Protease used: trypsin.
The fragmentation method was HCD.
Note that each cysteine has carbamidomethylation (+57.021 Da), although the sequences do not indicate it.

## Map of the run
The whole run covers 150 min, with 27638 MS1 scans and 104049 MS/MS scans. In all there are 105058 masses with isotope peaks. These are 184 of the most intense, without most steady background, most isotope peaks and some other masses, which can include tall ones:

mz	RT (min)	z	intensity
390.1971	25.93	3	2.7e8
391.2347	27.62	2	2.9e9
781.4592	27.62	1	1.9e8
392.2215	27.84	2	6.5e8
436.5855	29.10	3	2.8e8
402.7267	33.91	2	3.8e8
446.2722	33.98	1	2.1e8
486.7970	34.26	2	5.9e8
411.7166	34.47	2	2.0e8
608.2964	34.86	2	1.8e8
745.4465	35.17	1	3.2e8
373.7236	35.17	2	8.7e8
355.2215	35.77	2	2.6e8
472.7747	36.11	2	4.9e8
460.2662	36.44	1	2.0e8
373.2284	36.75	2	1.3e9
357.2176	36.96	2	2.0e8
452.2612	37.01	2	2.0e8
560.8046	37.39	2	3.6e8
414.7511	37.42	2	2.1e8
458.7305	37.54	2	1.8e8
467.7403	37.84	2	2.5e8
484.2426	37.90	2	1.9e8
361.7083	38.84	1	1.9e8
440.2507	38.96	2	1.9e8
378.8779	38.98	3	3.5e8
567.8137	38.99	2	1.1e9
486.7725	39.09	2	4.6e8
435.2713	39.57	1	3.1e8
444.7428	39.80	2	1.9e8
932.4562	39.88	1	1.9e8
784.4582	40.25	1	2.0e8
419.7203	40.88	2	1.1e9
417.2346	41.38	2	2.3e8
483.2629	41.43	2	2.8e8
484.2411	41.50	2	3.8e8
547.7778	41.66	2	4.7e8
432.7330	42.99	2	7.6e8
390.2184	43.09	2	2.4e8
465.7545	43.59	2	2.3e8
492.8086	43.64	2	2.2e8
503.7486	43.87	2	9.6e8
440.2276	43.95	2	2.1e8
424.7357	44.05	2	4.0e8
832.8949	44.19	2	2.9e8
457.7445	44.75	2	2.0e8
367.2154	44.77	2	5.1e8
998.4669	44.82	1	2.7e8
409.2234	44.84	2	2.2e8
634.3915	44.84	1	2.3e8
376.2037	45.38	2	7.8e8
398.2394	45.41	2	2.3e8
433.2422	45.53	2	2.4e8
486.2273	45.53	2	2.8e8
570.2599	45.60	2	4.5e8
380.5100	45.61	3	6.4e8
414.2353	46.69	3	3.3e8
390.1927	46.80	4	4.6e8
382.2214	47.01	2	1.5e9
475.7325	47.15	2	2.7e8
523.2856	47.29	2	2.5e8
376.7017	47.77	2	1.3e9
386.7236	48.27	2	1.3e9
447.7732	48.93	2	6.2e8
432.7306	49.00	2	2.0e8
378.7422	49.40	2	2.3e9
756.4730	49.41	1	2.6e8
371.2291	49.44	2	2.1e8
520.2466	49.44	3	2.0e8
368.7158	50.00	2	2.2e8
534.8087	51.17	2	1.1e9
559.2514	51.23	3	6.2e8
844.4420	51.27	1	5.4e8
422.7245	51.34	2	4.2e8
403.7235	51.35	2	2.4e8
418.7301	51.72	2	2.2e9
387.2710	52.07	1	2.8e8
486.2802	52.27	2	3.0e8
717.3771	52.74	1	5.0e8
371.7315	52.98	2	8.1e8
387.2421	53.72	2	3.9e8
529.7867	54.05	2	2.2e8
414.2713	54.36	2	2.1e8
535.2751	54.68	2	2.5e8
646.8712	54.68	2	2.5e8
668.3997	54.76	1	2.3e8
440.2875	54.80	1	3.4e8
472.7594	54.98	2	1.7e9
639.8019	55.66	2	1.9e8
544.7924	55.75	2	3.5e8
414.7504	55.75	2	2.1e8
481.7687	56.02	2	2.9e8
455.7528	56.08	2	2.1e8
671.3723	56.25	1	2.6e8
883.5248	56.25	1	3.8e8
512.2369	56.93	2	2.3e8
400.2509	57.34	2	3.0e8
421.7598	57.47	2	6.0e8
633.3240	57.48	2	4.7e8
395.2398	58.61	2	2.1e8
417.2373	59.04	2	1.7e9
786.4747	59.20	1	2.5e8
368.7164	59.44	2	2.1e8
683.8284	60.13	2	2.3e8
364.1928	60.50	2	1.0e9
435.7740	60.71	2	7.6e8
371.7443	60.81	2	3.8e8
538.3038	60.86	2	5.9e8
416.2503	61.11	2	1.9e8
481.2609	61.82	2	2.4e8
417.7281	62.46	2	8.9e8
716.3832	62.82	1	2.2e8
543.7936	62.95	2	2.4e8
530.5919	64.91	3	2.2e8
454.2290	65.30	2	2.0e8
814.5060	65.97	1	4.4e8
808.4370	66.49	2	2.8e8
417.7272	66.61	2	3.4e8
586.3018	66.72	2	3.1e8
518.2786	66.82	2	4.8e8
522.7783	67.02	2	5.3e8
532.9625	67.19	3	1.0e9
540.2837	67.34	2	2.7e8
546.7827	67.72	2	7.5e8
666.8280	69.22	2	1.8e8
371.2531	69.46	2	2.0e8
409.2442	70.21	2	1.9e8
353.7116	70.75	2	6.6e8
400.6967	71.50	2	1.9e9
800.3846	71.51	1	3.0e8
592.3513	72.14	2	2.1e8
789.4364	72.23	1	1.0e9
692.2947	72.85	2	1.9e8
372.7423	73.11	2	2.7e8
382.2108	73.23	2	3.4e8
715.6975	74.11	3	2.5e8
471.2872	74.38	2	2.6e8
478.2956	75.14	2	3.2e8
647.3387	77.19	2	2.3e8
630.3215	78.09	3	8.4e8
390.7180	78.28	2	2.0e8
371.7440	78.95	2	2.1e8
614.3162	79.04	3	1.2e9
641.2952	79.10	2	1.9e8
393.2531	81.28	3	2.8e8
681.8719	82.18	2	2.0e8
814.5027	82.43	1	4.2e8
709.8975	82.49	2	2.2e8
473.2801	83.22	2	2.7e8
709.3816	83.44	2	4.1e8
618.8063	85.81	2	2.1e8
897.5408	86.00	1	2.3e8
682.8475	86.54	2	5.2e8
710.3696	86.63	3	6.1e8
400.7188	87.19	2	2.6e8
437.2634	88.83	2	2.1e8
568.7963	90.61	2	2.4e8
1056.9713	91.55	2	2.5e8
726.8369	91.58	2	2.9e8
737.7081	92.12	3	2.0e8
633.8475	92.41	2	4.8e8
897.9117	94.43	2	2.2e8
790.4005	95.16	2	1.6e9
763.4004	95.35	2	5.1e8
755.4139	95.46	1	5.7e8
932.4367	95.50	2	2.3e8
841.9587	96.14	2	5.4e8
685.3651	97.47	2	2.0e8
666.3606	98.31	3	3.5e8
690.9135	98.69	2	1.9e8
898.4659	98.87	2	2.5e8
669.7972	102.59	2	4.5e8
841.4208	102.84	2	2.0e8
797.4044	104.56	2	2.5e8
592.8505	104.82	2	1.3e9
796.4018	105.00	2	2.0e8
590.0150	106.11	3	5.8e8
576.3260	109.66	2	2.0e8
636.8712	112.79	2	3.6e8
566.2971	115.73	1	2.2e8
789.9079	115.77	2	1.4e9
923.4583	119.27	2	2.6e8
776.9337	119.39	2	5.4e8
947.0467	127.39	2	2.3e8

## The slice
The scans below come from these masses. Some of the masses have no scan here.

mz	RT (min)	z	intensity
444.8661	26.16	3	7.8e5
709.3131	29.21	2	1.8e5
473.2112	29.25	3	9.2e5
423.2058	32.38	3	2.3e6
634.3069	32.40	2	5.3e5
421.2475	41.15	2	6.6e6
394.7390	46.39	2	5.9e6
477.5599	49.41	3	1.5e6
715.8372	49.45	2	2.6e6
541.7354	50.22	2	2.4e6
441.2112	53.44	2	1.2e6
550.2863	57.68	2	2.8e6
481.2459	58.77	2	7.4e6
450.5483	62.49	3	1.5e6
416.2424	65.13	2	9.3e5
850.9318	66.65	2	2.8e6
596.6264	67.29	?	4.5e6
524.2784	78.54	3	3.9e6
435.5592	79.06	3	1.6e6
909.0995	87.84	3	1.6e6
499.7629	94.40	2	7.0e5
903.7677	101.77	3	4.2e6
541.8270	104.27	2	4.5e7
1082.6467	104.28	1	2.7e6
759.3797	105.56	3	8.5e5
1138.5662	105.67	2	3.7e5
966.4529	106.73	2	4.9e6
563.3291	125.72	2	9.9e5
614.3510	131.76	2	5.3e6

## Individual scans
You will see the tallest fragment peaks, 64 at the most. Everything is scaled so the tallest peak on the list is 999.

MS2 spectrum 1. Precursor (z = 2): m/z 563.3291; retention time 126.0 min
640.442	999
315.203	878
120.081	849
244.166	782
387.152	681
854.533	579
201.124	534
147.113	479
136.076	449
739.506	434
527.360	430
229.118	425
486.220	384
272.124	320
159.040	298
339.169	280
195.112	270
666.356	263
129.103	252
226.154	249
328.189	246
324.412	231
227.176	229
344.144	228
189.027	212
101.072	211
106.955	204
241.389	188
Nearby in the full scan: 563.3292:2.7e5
Labelled peaks:
- 640.442: y6
- 315.203: y3
- 244.166: y2
- 387.152: b3
- 854.533: y8
- 201.124: internal-LD-CO
- 147.113: y1
- 739.506: y7
- 527.360: y5
- 229.118: internal-LD
- 486.220: b4
- 272.124: b2
- 159.040: b1
- 129.103: y1-H2O
- 226.154: y2-H2O
- 328.189: internal-LDV
- 227.176: internal-IL
Shortlist: {"[Carbamyl]-DLDVILVAPK": "90%"}

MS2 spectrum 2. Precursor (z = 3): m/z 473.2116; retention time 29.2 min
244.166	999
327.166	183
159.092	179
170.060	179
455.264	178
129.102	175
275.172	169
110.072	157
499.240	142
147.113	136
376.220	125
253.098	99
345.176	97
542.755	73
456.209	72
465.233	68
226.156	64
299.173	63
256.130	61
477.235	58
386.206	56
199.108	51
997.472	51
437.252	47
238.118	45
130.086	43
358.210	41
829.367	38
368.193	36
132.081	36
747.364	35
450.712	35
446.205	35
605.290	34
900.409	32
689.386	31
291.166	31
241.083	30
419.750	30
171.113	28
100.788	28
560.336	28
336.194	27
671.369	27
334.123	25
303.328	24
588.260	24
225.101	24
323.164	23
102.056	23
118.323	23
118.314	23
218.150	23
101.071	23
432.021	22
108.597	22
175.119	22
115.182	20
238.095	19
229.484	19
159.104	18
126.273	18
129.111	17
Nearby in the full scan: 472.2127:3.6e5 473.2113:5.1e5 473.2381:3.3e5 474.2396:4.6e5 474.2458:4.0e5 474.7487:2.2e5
Labelled peaks:
- 159.092: imm(W)
- 129.102: y1-H2O
- 110.072: imm(H)
- 499.240: y10 2+
- 147.113: y1
- 542.755: y11 2+
- 256.130: internal-SPA
- 477.235: y5
- 997.472: y10
- 238.118: internal-SPA-H2O
- 130.086: y1-NH3
- 450.712: y9 2+
- 605.290: y6
- 900.409: y9
- 291.166: y3
- 334.123: b2
- 588.260: y6-NH3
- 102.056: imm(E)
- 101.071: imm(Q)
Shortlist: {"WM[Oxidation]SPASHQGEGSK": "95%"}

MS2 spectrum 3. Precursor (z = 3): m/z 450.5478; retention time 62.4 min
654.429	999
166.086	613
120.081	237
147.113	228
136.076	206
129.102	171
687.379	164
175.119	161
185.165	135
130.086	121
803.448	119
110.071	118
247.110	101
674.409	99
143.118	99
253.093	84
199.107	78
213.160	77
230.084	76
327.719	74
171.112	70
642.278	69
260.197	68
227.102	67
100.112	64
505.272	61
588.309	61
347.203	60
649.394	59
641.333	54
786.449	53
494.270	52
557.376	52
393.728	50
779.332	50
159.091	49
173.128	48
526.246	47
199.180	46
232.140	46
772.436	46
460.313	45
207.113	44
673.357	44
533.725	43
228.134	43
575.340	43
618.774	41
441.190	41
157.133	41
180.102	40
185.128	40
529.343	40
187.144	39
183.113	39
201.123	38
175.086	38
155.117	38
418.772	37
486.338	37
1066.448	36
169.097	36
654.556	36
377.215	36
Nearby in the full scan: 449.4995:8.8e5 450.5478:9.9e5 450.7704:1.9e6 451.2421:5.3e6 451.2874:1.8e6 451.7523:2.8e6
Labelled peaks:
- 120.081: imm(F)
- 147.113: y1
- 129.102: y1-H2O
- 130.086: y1-NH3
- 110.071: imm(H)
- 143.118: a2
- 171.112: b2
- 642.278: y5
- 779.332: y6
- 533.725: y9 2+
- 618.774: y11 2+
- 1066.448: y9
Shortlist: {"LGLSAEHGCFMK": "85%"}

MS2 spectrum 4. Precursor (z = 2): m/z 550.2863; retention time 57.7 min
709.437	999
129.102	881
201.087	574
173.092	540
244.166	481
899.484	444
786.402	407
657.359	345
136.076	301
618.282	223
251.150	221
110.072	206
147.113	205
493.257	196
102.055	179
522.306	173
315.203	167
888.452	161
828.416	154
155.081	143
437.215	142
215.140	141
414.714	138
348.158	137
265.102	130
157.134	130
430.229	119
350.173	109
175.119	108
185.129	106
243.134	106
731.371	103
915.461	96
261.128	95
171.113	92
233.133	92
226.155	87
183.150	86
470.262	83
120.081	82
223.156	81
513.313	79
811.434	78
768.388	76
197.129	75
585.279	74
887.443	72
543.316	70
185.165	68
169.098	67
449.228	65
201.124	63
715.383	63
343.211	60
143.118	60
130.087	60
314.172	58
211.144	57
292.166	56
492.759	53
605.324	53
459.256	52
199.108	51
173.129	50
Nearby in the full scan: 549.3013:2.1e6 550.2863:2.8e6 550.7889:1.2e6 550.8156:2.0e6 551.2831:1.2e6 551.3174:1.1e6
Labelled peaks:
- 129.102: y1-H2O
- 201.087: b2
- 173.092: a2
- 244.166: y2
- 899.484: y8
- 786.402: y7
- 657.359: y6
- 147.113: y1
- 102.055: imm(E)
- 315.203: y3
- 430.229: y4
- 226.155: y2-H2O
- 470.262: internal-LENL
- 768.388: y7-H2O
- 543.316: y5
- 130.087: y1-NH3
- 314.172: b3
Shortlist: {"AELENLDAPK": "99%"}

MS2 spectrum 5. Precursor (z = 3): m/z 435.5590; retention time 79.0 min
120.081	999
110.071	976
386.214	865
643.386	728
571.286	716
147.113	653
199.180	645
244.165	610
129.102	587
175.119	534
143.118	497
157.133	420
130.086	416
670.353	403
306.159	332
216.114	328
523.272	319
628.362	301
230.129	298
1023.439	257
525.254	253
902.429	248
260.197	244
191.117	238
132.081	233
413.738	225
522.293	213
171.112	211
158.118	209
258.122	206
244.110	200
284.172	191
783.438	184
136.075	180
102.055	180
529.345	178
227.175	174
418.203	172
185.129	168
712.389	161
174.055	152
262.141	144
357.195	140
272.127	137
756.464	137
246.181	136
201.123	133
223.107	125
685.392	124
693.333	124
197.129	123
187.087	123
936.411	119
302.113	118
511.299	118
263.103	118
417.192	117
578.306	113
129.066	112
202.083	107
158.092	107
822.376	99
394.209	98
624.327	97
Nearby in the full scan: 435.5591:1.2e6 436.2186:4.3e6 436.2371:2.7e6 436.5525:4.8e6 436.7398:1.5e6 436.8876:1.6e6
Labelled peaks:
- 120.081: imm(F)
- 110.071: imm(H)
- 147.113: y1
- 129.102: y1-H2O
- 157.133: a2
- 130.086: y1-NH3
- 525.254: y8 2+
- 902.429: y7
- 260.197: y2
- 102.055: imm(E)
- 185.129: b2
- 511.299: y4
- 394.209: y6 2+
Shortlist: {"LAAFDFEHNIK": "99%"}

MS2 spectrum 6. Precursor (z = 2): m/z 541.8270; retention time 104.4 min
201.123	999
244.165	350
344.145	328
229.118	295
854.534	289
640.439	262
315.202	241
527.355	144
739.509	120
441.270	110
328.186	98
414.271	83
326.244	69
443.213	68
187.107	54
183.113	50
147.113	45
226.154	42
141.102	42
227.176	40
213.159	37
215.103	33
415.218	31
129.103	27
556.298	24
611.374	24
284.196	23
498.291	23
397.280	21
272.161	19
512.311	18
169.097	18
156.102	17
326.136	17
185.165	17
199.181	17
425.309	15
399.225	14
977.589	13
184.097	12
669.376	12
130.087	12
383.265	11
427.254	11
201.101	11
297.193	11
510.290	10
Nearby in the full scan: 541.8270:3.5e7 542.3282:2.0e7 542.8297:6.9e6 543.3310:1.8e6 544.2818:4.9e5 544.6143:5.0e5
Against scan 1, the neutral mass is about 43.00 Da lighter. The peaks in common include scan 1's y1, y2, y3, y5, y6, y7 and y8. Moved by the same mass: scan 1's b2 to 229.118, b3 to 344.145, b4 to 443.213.
Labelled peaks:
- 201.123: a2
- 244.165: y2
- 344.145: b3
- 229.118: b2
- 854.534: y8
- 640.439: y6
- 315.202: y3
- 527.355: y5
- 739.509: y7
- 441.270: internal-LDVI
- 328.186: internal-LDV
- 414.271: y4
- 326.244: internal-VIL
- 443.213: b4
- 187.107: internal-DV-CO
- 147.113: y1
- 226.154: y2-H2O
- 141.102: internal-AP-CO
- 227.176: internal-IL
- 213.159: internal-VI
- 215.103: internal-DV
- 415.218: a4
- 129.103: y1-H2O
- 556.298: b5
- 284.196: internal-LVA
- 397.280: internal-ILVA
- 169.097: internal-AP
- 326.136: b3-H2O
- 185.165: internal-VI-CO
- 199.181: internal-IL-CO
- 425.309: internal-VILV
- 669.376: b6
- 130.087: y1-NH3
- 297.193: y3-H2O
Shortlist: {"DLDVILVAPK": "99%"}

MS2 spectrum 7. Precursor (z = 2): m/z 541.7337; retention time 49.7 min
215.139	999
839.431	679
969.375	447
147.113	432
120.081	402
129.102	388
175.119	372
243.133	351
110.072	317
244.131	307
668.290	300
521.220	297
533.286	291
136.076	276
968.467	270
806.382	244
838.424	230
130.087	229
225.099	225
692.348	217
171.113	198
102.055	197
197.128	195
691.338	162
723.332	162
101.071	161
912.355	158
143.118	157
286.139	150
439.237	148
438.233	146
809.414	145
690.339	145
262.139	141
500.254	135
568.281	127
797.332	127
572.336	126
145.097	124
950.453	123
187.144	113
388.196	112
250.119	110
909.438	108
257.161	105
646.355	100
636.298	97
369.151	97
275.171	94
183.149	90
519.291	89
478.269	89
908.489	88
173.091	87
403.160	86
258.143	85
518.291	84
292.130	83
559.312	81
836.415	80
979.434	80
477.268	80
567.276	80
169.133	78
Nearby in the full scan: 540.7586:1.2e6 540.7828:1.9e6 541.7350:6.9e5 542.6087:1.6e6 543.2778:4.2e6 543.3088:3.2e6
Labelled peaks:
- 969.375: y9
- 147.113: y1
- 120.081: imm(F)
- 129.102: y1-H2O
- 244.131: y2-H2O
- 668.290: y6
- 521.220: y5
- 130.087: y1-NH3
- 171.113: b2
- 102.055: imm(E)
- 912.355: y8
- 143.118: a2
- 286.139: b3
- 262.139: y2
- 797.332: y7
- 258.143: a3
- 292.130: internal-FGS
Shortlist: {"LGDEFGSDDK": "99%"}

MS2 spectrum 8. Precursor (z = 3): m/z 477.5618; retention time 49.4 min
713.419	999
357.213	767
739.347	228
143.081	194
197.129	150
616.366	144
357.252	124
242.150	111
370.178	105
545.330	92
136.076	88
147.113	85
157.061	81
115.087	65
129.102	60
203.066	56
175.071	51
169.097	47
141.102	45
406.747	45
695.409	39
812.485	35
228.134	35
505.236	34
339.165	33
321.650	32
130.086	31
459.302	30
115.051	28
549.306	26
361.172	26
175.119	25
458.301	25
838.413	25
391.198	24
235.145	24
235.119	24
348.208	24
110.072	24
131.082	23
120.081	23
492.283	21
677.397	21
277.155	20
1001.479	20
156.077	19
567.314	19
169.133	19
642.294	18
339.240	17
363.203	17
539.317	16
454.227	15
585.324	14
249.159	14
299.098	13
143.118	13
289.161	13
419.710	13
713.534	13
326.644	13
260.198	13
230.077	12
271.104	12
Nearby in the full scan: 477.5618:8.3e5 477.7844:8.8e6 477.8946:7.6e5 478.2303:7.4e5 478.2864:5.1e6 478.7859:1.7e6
Labelled peaks:
- 739.347: y6
- 370.178: y6 2+
- 136.076: imm(Y)
- 203.066: b2
- 175.071: a2
- 505.236: y4
- 321.650: y5 2+
- 361.172: y6-H2O 2+
- 175.119: y1
- 838.413: y7
- 391.198: y10 3+
- 110.072: imm(H)
- 1001.479: y8
- 642.294: y5
- 299.098: b4-H2O
- 289.161: y2
- 419.710: y7 2+
Shortlist: {"SDGGLYVPHSENR": "99%"}

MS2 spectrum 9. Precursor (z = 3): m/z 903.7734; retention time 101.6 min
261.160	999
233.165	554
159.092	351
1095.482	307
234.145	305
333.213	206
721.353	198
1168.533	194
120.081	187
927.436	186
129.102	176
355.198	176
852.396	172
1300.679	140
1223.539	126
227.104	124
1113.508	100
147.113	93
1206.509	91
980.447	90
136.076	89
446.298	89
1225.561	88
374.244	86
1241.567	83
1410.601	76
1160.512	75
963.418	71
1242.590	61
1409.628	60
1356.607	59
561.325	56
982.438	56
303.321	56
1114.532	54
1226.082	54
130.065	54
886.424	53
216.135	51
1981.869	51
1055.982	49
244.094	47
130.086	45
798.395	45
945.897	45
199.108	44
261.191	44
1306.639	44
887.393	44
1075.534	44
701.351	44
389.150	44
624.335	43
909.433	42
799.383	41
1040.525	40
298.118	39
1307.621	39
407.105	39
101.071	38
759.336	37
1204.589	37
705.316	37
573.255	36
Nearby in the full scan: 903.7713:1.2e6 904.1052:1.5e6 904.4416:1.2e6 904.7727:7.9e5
Labelled peaks:
- 261.160: b2
- 233.165: a2
- 159.092: imm(W)
- 1095.482: y9
- 234.145: y2
- 333.213: y3
- 721.353: y6
- 1168.533: y20 2+
- 120.081: imm(F)
- 129.102: y1-H2O
- 355.198: internal-PEK
- 852.396: y7
- 1300.679: b12
- 1223.539: y10
- 227.104: internal-PE
- 147.113: y1
- 1206.509: y10-NH3
- 980.447: y8
- 446.298: y4
- 374.244: b3
- 1409.628: y11
- 561.325: y5
- 982.438: y17-H2O 2+
- 216.135: y2-H2O
- 1981.869: y17
- 244.094: internal-QD
- 130.086: y1-NH3
- 199.108: internal-PE-CO
- 389.150: internal-CDI
- 624.335: internal-PEKPAT
- 407.105: internal-MCD
- 101.071: imm(Q)
- 705.316: y11 2+
- 573.255: internal-PATSSE
Shortlist: {"IFIPEKPATSSEWQDQMCDIVSK": "99%"}

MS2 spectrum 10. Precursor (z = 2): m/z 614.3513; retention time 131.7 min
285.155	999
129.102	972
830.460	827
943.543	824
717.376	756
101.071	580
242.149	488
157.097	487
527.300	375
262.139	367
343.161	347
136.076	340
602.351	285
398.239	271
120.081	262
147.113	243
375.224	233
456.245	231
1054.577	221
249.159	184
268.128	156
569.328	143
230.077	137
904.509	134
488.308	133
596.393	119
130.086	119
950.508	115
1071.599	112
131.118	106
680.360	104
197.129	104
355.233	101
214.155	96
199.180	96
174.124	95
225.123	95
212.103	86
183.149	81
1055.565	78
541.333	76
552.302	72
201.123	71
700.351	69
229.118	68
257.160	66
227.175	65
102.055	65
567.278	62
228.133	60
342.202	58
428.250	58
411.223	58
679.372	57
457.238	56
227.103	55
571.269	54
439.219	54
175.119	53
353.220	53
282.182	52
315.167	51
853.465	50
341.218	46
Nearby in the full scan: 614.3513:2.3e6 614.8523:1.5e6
Labelled peaks:
- 285.155: b2
- 129.102: a1
- 830.460: y7
- 943.543: y8
- 717.376: y6
- 101.071: imm(Q)
- 242.149: internal-QL
- 157.097: b1
- 527.300: y9-H2O 2+
- 262.139: y2
- 343.161: internal-IDN
- 602.351: y5
- 398.239: b3
- 147.113: y1
- 375.224: y3
- 456.245: internal-LIDN
- 1054.577: y9-NH3
- 268.128: b2-NH3
- 230.077: internal-DN
- 488.308: y4
- 130.086: y1-NH3
- 1071.599: y9
- 355.233: internal-QLI
- 214.155: internal-QL-CO
- 199.180: internal-LI-CO
- 201.123: internal-ID-CO
- 700.351: y6-NH3
- 229.118: internal-ID
- 257.160: a2
- 227.175: internal-LI
- 228.133: internal-NL
- 342.202: internal-LID
- 341.218: internal-NLL
Shortlist: {"[Carbamyl]-IQLIDNLLDK": "90%"}

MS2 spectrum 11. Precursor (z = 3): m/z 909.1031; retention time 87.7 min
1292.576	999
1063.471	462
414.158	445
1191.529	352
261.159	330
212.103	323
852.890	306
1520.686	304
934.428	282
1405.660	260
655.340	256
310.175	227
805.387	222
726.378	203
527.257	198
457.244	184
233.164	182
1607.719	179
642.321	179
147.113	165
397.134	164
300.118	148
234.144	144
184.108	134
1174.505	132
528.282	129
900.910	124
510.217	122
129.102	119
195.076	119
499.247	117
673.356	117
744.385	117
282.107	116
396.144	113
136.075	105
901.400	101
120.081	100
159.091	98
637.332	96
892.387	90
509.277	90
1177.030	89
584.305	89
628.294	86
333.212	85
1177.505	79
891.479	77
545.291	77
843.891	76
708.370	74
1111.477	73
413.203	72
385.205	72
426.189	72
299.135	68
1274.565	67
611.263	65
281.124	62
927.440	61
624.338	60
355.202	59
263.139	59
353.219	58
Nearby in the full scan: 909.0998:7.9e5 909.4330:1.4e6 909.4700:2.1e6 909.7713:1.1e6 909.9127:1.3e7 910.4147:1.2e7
Compared with scan 9, the neutral mass is about 15.99 Da heavier. Shared peaks include that scan's b2, y1, y2 and y3. Moved by the same mass: that scan's y9 to 1111.477.
Labelled peaks:
- 1063.471: y18 2+
- 261.159: b2
- 233.164: a2
- 147.113: y1
- 234.144: y2
- 129.102: y1-H2O
- 120.081: imm(F)
- 159.091: imm(W)
- 333.212: y3
- 1111.477: y9
- 426.189: y7-NH3 2+
- 611.263: y10-H2O 2+
Shortlist: {"IFIPEKPATSSEWQDQM[Oxidation]CDIVSK": "80%"}

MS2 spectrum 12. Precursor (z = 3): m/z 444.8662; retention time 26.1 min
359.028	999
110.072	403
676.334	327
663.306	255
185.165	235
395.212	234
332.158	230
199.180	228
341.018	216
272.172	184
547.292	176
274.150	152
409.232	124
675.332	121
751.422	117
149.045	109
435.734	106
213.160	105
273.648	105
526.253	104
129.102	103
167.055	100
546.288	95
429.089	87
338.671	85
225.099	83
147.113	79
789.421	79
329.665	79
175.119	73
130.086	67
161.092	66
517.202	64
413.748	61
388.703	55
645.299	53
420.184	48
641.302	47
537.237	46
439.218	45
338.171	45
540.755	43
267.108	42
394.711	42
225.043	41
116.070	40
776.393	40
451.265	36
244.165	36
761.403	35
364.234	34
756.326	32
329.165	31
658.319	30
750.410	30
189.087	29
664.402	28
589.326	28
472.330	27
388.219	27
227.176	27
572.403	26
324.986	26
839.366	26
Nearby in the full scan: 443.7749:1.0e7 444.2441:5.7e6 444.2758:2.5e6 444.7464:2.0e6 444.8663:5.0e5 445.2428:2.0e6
Labelled peaks:
- 110.072: imm(H)
- 175.119: y1
- 161.092: a2
- 641.302: y5
- 537.237: y9 2+
- 756.326: y6
- 189.087: b2
- 839.366: y7-CH4SO
Shortlist: {"TSAGIM[Oxidation]DHEEAR": "55%"}

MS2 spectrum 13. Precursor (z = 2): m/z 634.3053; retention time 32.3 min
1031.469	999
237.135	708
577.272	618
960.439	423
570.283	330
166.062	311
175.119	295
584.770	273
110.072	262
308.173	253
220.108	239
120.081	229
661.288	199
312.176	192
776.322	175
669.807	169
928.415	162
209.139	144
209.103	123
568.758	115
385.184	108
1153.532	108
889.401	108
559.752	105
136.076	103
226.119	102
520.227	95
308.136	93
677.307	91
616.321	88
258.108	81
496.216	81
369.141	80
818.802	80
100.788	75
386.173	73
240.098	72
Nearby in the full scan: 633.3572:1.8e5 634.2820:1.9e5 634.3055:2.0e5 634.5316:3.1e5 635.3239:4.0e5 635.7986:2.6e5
Labelled peaks:
- 1031.469: y10
- 237.135: b2
- 960.439: y9
- 175.119: y1
- 584.770: y11 2+
- 110.072: imm(H)
- 308.173: b3
- 661.288: y6
- 776.322: y7
- 209.139: a2
- 209.103: internal-HA
- 889.401: y8
- 258.108: internal-EAG
- 240.098: internal-EAG-H2O
Shortlist: {"VHAALDNEAGDR": "99%"}

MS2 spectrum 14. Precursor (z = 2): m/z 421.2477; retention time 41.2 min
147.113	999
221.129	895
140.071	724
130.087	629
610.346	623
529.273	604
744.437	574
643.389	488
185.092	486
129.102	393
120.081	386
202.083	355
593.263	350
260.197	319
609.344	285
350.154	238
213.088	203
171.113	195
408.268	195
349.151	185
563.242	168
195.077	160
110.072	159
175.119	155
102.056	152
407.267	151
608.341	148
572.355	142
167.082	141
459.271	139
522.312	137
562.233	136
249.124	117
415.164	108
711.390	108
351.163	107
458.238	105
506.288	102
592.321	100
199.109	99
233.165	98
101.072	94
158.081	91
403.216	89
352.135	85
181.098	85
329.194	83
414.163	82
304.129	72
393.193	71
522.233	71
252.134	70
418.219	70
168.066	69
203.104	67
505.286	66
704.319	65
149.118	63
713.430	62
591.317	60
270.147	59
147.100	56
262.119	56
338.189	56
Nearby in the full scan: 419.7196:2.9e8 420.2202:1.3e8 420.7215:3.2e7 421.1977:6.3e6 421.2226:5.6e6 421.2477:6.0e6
Labelled peaks:
- 744.437: y7
- 643.389: y6
- 171.113: a2
- 175.119: y1
- 572.355: y5
- 459.271: y4
- 199.109: b2
- 181.098: b2-H2O
- 252.134: b3-H2O
- 270.147: b3
Shortlist: {"PTALANVR": "85%"}

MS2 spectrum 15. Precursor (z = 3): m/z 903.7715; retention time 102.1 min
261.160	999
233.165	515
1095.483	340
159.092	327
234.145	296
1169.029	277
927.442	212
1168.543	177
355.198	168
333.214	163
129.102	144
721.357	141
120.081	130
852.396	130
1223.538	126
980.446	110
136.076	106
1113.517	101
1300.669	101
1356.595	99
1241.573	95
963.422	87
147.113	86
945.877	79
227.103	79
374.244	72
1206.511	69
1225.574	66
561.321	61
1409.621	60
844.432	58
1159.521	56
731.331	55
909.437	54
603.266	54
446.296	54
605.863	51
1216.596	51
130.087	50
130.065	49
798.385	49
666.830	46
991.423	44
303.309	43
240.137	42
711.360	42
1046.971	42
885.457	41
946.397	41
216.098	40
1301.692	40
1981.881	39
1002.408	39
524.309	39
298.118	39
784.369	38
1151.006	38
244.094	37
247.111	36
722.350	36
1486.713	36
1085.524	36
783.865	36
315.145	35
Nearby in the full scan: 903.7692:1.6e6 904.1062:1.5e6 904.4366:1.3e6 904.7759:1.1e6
The same precursor as scan 9. Recurring here: scan 9's y6, y7, y8, y9, y10, y11, y17 and y20 2+.
Labelled peaks:
- 261.160: b2
- 233.165: a2
- 1095.483: y9
- 159.092: imm(W)
- 234.145: y2
- 1168.543: y20 2+
- 355.198: internal-PEK
- 333.214: y3
- 129.102: y1-H2O
- 721.357: y6
- 120.081: imm(F)
- 852.396: y7
- 1223.538: y10
- 980.446: y8
- 1300.669: b12
- 963.422: y8-NH3
- 147.113: y1
- 227.103: internal-PE
- 374.244: b3
- 1206.511: y10-NH3
- 561.321: y5
- 1409.621: y11
- 1159.521: y20-H2O 2+
- 603.266: y10-H2O 2+
- 446.296: y4
- 130.087: y1-NH3
- 1046.971: y18-NH3 2+
- 216.098: internal-QD-CO
- 1981.881: y17
- 244.094: internal-QD
- 315.145: internal-WQ
Shortlist: {"IFIPEKPATSSEWQDQMCDIVSK": "99%"}

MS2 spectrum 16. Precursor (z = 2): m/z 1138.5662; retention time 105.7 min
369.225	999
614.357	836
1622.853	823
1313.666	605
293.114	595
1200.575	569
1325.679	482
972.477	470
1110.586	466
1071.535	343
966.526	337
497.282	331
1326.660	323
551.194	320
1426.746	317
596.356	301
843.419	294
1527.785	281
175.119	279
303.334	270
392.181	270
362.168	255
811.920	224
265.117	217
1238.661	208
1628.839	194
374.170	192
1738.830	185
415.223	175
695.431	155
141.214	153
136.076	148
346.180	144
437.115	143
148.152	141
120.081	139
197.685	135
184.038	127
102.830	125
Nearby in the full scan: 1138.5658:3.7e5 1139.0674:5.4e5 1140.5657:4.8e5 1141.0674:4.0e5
Labelled peaks:
- 369.225: y3
- 1622.853: y16
- 293.114: b2
- 1325.679: y13
- 1110.586: y11
- 966.526: y9
- 497.282: y4
- 596.356: y5
- 175.119: y1
- 392.181: b3
- 362.168: internal-VFD
- 811.920: y16 2+
- 265.117: a2
- 1238.661: y12
- 374.170: b3-H2O
- 695.431: y6
- 136.076: imm(Y)
- 120.081: imm(F)
Shortlist: {"EYVFDPSLSQGSGDVVVQPPR": "99%"}

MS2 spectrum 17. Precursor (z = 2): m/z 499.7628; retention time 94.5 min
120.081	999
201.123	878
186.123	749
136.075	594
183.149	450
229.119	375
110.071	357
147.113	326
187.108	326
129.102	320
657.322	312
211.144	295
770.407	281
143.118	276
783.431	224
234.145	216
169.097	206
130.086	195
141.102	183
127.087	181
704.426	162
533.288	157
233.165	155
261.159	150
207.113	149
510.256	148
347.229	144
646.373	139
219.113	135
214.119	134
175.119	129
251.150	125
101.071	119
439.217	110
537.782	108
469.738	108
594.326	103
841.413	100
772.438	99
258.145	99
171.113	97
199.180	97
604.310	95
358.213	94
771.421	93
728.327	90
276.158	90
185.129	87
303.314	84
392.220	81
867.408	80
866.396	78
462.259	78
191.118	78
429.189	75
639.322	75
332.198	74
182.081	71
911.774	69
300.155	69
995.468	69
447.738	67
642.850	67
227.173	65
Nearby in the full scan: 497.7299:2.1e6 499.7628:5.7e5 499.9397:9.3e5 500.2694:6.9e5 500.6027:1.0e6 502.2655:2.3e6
Labelled peaks:
- 120.081: imm(F)
- 201.123: a2
- 136.075: imm(Y)
- 229.119: b2
- 147.113: y1
- 129.102: y1-H2O
- 657.322: y5
- 770.407: y6
- 130.086: y1-NH3
- 510.256: y4
- 439.217: y3
- 258.145: y2-H2O
- 276.158: y2
- 639.322: y5-H2O
- 332.198: internal-LFA
Shortlist: {"DLLFAYEK": "99%"}

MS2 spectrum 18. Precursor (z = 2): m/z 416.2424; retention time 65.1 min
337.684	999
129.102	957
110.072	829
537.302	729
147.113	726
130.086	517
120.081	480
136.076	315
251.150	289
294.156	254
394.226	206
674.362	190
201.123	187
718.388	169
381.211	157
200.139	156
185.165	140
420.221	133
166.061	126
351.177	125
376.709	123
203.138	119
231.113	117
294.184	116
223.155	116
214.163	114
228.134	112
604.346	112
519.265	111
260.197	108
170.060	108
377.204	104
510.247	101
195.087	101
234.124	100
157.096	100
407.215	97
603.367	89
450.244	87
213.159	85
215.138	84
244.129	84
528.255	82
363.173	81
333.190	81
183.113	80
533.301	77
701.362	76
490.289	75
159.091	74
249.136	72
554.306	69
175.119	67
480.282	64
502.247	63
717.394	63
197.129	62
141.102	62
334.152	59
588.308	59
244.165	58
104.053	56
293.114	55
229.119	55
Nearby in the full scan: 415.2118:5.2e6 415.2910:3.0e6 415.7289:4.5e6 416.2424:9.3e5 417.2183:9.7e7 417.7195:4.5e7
Labelled peaks:
- 129.102: y1-H2O
- 147.113: y1
- 130.086: y1-NH3
- 718.388: y6
- 200.139: a2
- 420.221: y3
- 228.134: b2
- 604.346: y5
- 333.190: y2
- 533.301: y4
- 701.362: y6-NH3
- 159.091: imm(W)
Shortlist: {"INAISWK": "90%"}

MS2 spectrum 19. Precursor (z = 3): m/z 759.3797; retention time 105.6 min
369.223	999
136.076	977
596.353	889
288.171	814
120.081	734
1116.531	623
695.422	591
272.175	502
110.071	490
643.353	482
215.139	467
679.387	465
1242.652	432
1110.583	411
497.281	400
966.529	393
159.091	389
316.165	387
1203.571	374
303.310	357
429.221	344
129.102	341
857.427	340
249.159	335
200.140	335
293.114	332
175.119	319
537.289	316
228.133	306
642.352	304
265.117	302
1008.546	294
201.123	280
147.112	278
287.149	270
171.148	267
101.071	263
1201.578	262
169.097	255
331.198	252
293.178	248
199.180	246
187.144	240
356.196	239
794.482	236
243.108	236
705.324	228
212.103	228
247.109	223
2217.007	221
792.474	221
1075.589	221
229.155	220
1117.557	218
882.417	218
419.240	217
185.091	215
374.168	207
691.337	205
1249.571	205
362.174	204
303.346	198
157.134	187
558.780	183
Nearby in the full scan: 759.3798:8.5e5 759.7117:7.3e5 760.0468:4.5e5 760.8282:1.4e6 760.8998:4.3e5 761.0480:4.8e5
Same neutral mass as scan 16, in a different charge state and at about the same time. The peaks in common include that scan's b2, y1, y3, y4, y5, y6, y9 and y11.
Labelled peaks:
- 369.223: y3
- 136.076: imm(Y)
- 596.353: y5
- 120.081: imm(F)
- 695.422: y6
- 272.175: y2
- 1110.583: y11
- 497.281: y4
- 966.529: y9
- 293.114: b2
- 175.119: y1
- 265.117: a2
- 101.071: imm(Q)
- 794.482: y7
- 374.168: b3-H2O
Shortlist: {"EYVFDPSLSQGSGDVVVQPPR": "99%"}
Further peaks fit a co-eluting peptide: YISFTDLPVNPPR, 2+, precursor 759.90. Ions: y6 679.387, y7 792.474, y9 1008.546, y11 1242.652

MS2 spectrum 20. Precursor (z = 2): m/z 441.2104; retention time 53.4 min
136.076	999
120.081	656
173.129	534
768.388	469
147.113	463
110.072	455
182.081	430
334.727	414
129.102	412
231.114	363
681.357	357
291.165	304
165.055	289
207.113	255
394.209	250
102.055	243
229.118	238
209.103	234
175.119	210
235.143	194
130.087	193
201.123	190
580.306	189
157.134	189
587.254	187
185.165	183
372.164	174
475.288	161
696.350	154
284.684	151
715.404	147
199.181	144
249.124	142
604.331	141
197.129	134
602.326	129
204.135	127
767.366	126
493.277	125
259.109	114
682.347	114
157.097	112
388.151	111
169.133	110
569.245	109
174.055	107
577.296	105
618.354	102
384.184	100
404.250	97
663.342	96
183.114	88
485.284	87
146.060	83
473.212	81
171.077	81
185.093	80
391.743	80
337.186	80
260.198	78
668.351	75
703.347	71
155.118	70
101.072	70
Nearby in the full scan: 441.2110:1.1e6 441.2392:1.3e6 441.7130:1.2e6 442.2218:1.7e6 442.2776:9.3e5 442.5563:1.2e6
Labelled peaks:
- 136.076: imm(Y)
- 110.072: imm(H)
- 182.081: y1
- 209.103: b2
- 587.254: b5
- 372.164: b3
- 569.245: b5-H2O
- 473.212: b4
Shortlist: {"AHYTNLY": "75%"}

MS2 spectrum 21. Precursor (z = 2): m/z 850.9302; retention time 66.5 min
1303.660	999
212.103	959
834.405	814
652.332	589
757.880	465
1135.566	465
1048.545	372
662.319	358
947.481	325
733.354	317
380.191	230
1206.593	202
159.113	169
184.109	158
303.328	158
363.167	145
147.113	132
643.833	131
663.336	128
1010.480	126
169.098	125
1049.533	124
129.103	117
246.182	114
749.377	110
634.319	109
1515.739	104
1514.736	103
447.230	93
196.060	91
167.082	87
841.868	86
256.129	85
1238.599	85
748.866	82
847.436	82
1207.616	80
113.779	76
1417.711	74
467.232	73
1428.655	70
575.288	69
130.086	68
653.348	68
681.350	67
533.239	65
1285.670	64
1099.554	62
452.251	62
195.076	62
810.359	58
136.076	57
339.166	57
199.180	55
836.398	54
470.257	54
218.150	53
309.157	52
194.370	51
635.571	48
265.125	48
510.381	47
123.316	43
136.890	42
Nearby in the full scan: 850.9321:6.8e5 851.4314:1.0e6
Labelled peaks:
- 1303.660: y13
- 212.103: internal-PN
- 834.405: y8
- 652.332: y13 2+
- 757.880: y15 2+
- 1135.566: y11
- 1048.545: y10
- 662.319: y6
- 947.481: y9
- 733.354: y7
- 380.191: b4-H2O
- 1206.593: y12
- 159.113: a2
- 184.109: internal-PN-CO
- 169.098: b2-H2O
- 1515.739: y15 isotope
- 1514.736: y15
- 447.230: y4
- 256.129: internal-PAS
- 748.866: y15-H2O 2+
- 1417.711: y14
- 575.288: y5
- 470.257: internal-PASTL
- 309.157: internal-PNP
Shortlist: {"SVPNPASTLTASQSNAR": "99%"}

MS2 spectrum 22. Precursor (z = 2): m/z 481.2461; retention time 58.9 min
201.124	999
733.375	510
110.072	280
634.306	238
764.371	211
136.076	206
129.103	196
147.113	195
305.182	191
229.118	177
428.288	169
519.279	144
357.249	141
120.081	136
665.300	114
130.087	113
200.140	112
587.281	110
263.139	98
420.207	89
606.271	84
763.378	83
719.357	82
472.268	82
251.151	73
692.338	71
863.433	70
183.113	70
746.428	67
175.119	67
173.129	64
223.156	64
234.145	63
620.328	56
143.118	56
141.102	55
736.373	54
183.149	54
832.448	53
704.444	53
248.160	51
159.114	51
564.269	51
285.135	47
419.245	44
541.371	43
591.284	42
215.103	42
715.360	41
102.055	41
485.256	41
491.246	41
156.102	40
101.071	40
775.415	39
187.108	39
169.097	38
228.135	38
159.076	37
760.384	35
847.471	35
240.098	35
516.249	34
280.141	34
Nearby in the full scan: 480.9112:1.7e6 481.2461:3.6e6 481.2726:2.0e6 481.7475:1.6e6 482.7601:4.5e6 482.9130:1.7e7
Labelled peaks:
- 201.124: a2
- 733.375: y7
- 634.306: y6
- 129.103: y1-H2O
- 147.113: y1
- 305.182: y3
- 229.118: b2
- 519.279: y5
- 130.087: y1-NH3
- 420.207: y4
- 248.160: y2
- 215.103: internal-VD
- 715.360: y7-H2O
- 187.108: internal-VD-CO
- 159.076: internal-GT
Shortlist: {"DIVDVDGTK": "99%"}

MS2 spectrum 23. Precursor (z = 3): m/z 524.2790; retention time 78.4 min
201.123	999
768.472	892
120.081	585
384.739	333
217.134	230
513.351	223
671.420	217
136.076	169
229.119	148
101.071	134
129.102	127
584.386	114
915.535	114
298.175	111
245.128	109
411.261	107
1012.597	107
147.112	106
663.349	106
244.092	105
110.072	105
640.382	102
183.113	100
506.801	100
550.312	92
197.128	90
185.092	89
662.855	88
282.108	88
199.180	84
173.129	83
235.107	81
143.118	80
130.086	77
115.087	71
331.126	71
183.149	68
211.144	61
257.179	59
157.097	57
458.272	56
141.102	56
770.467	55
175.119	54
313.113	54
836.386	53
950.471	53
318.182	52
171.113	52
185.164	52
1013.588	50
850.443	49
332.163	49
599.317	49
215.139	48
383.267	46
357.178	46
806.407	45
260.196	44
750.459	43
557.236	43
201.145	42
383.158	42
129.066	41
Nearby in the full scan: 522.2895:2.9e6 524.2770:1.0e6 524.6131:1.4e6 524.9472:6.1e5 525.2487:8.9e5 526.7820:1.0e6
Labelled peaks:
- 201.123: a2
- 768.472: y7
- 120.081: imm(F)
- 384.739: y7 2+
- 217.134: internal-PF-CO
- 513.351: y4
- 671.420: y6
- 229.119: b2
- 101.071: imm(Q)
- 129.102: y1-H2O
- 584.386: y5
- 915.535: y8
- 245.128: internal-PF
- 1012.597: y9
- 147.112: y1
- 663.349: y12-NH3 2+
- 244.092: internal-QD
- 506.801: y9 2+
- 550.312: y10 2+
- 185.092: internal-SP
- 662.855: y12-H2O 2+
- 130.086: y1-NH3
- 331.126: internal-QDS
- 183.149: internal-PL-CO
- 211.144: internal-PL
- 257.179: y4 2+
- 157.097: internal-SP-CO
- 458.272: y8 2+
- 313.113: internal-QDS-H2O
- 332.163: internal-SPF
- 599.317: y11-NH3 2+
- 357.178: b3
- 750.459: y7-H2O
Shortlist: {"DLQDSPFPSAPLRK": "99%"}

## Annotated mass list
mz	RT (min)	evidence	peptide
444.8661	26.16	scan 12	TSAGIM[Oxidation]DHEEAR (uncertain)
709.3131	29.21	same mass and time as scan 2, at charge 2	WM[Oxidation]SPASHQGEGSK
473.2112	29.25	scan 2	WM[Oxidation]SPASHQGEGSK
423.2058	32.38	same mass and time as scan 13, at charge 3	VHAALDNEAGDR
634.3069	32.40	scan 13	VHAALDNEAGDR
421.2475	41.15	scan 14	PTALANVR
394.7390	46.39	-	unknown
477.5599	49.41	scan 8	SDGGLYVPHSENR
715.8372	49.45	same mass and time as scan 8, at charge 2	SDGGLYVPHSENR
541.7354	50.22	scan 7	LGDEFGSDDK
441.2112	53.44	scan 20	AHYTNLY (uncertain)
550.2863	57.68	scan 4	AELENLDAPK
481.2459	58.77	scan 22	DIVDVDGTK
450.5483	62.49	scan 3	LGLSAEHGCFMK
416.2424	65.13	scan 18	INAISWK
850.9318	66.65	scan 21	SVPNPASTLTASQSNAR
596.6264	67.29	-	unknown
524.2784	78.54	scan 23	DLQDSPFPSAPLRK
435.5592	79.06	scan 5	LAAFDFEHNIK
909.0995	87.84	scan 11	IFIPEKPATSSEWQDQM[Oxidation]CDIVSK (uncertain)
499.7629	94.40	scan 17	DLLFAYEK
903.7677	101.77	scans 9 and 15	IFIPEKPATSSEWQDQMCDIVSK
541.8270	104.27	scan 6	DLDVILVAPK
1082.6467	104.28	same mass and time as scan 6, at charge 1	DLDVILVAPK
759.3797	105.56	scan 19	EYVFDPSLSQGSGDVVVQPPR
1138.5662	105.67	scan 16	EYVFDPSLSQGSGDVVVQPPR
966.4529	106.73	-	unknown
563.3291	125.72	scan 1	[Carbamyl]-DLDVILVAPK
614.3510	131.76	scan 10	[Carbamyl]-IQLIDNLLDK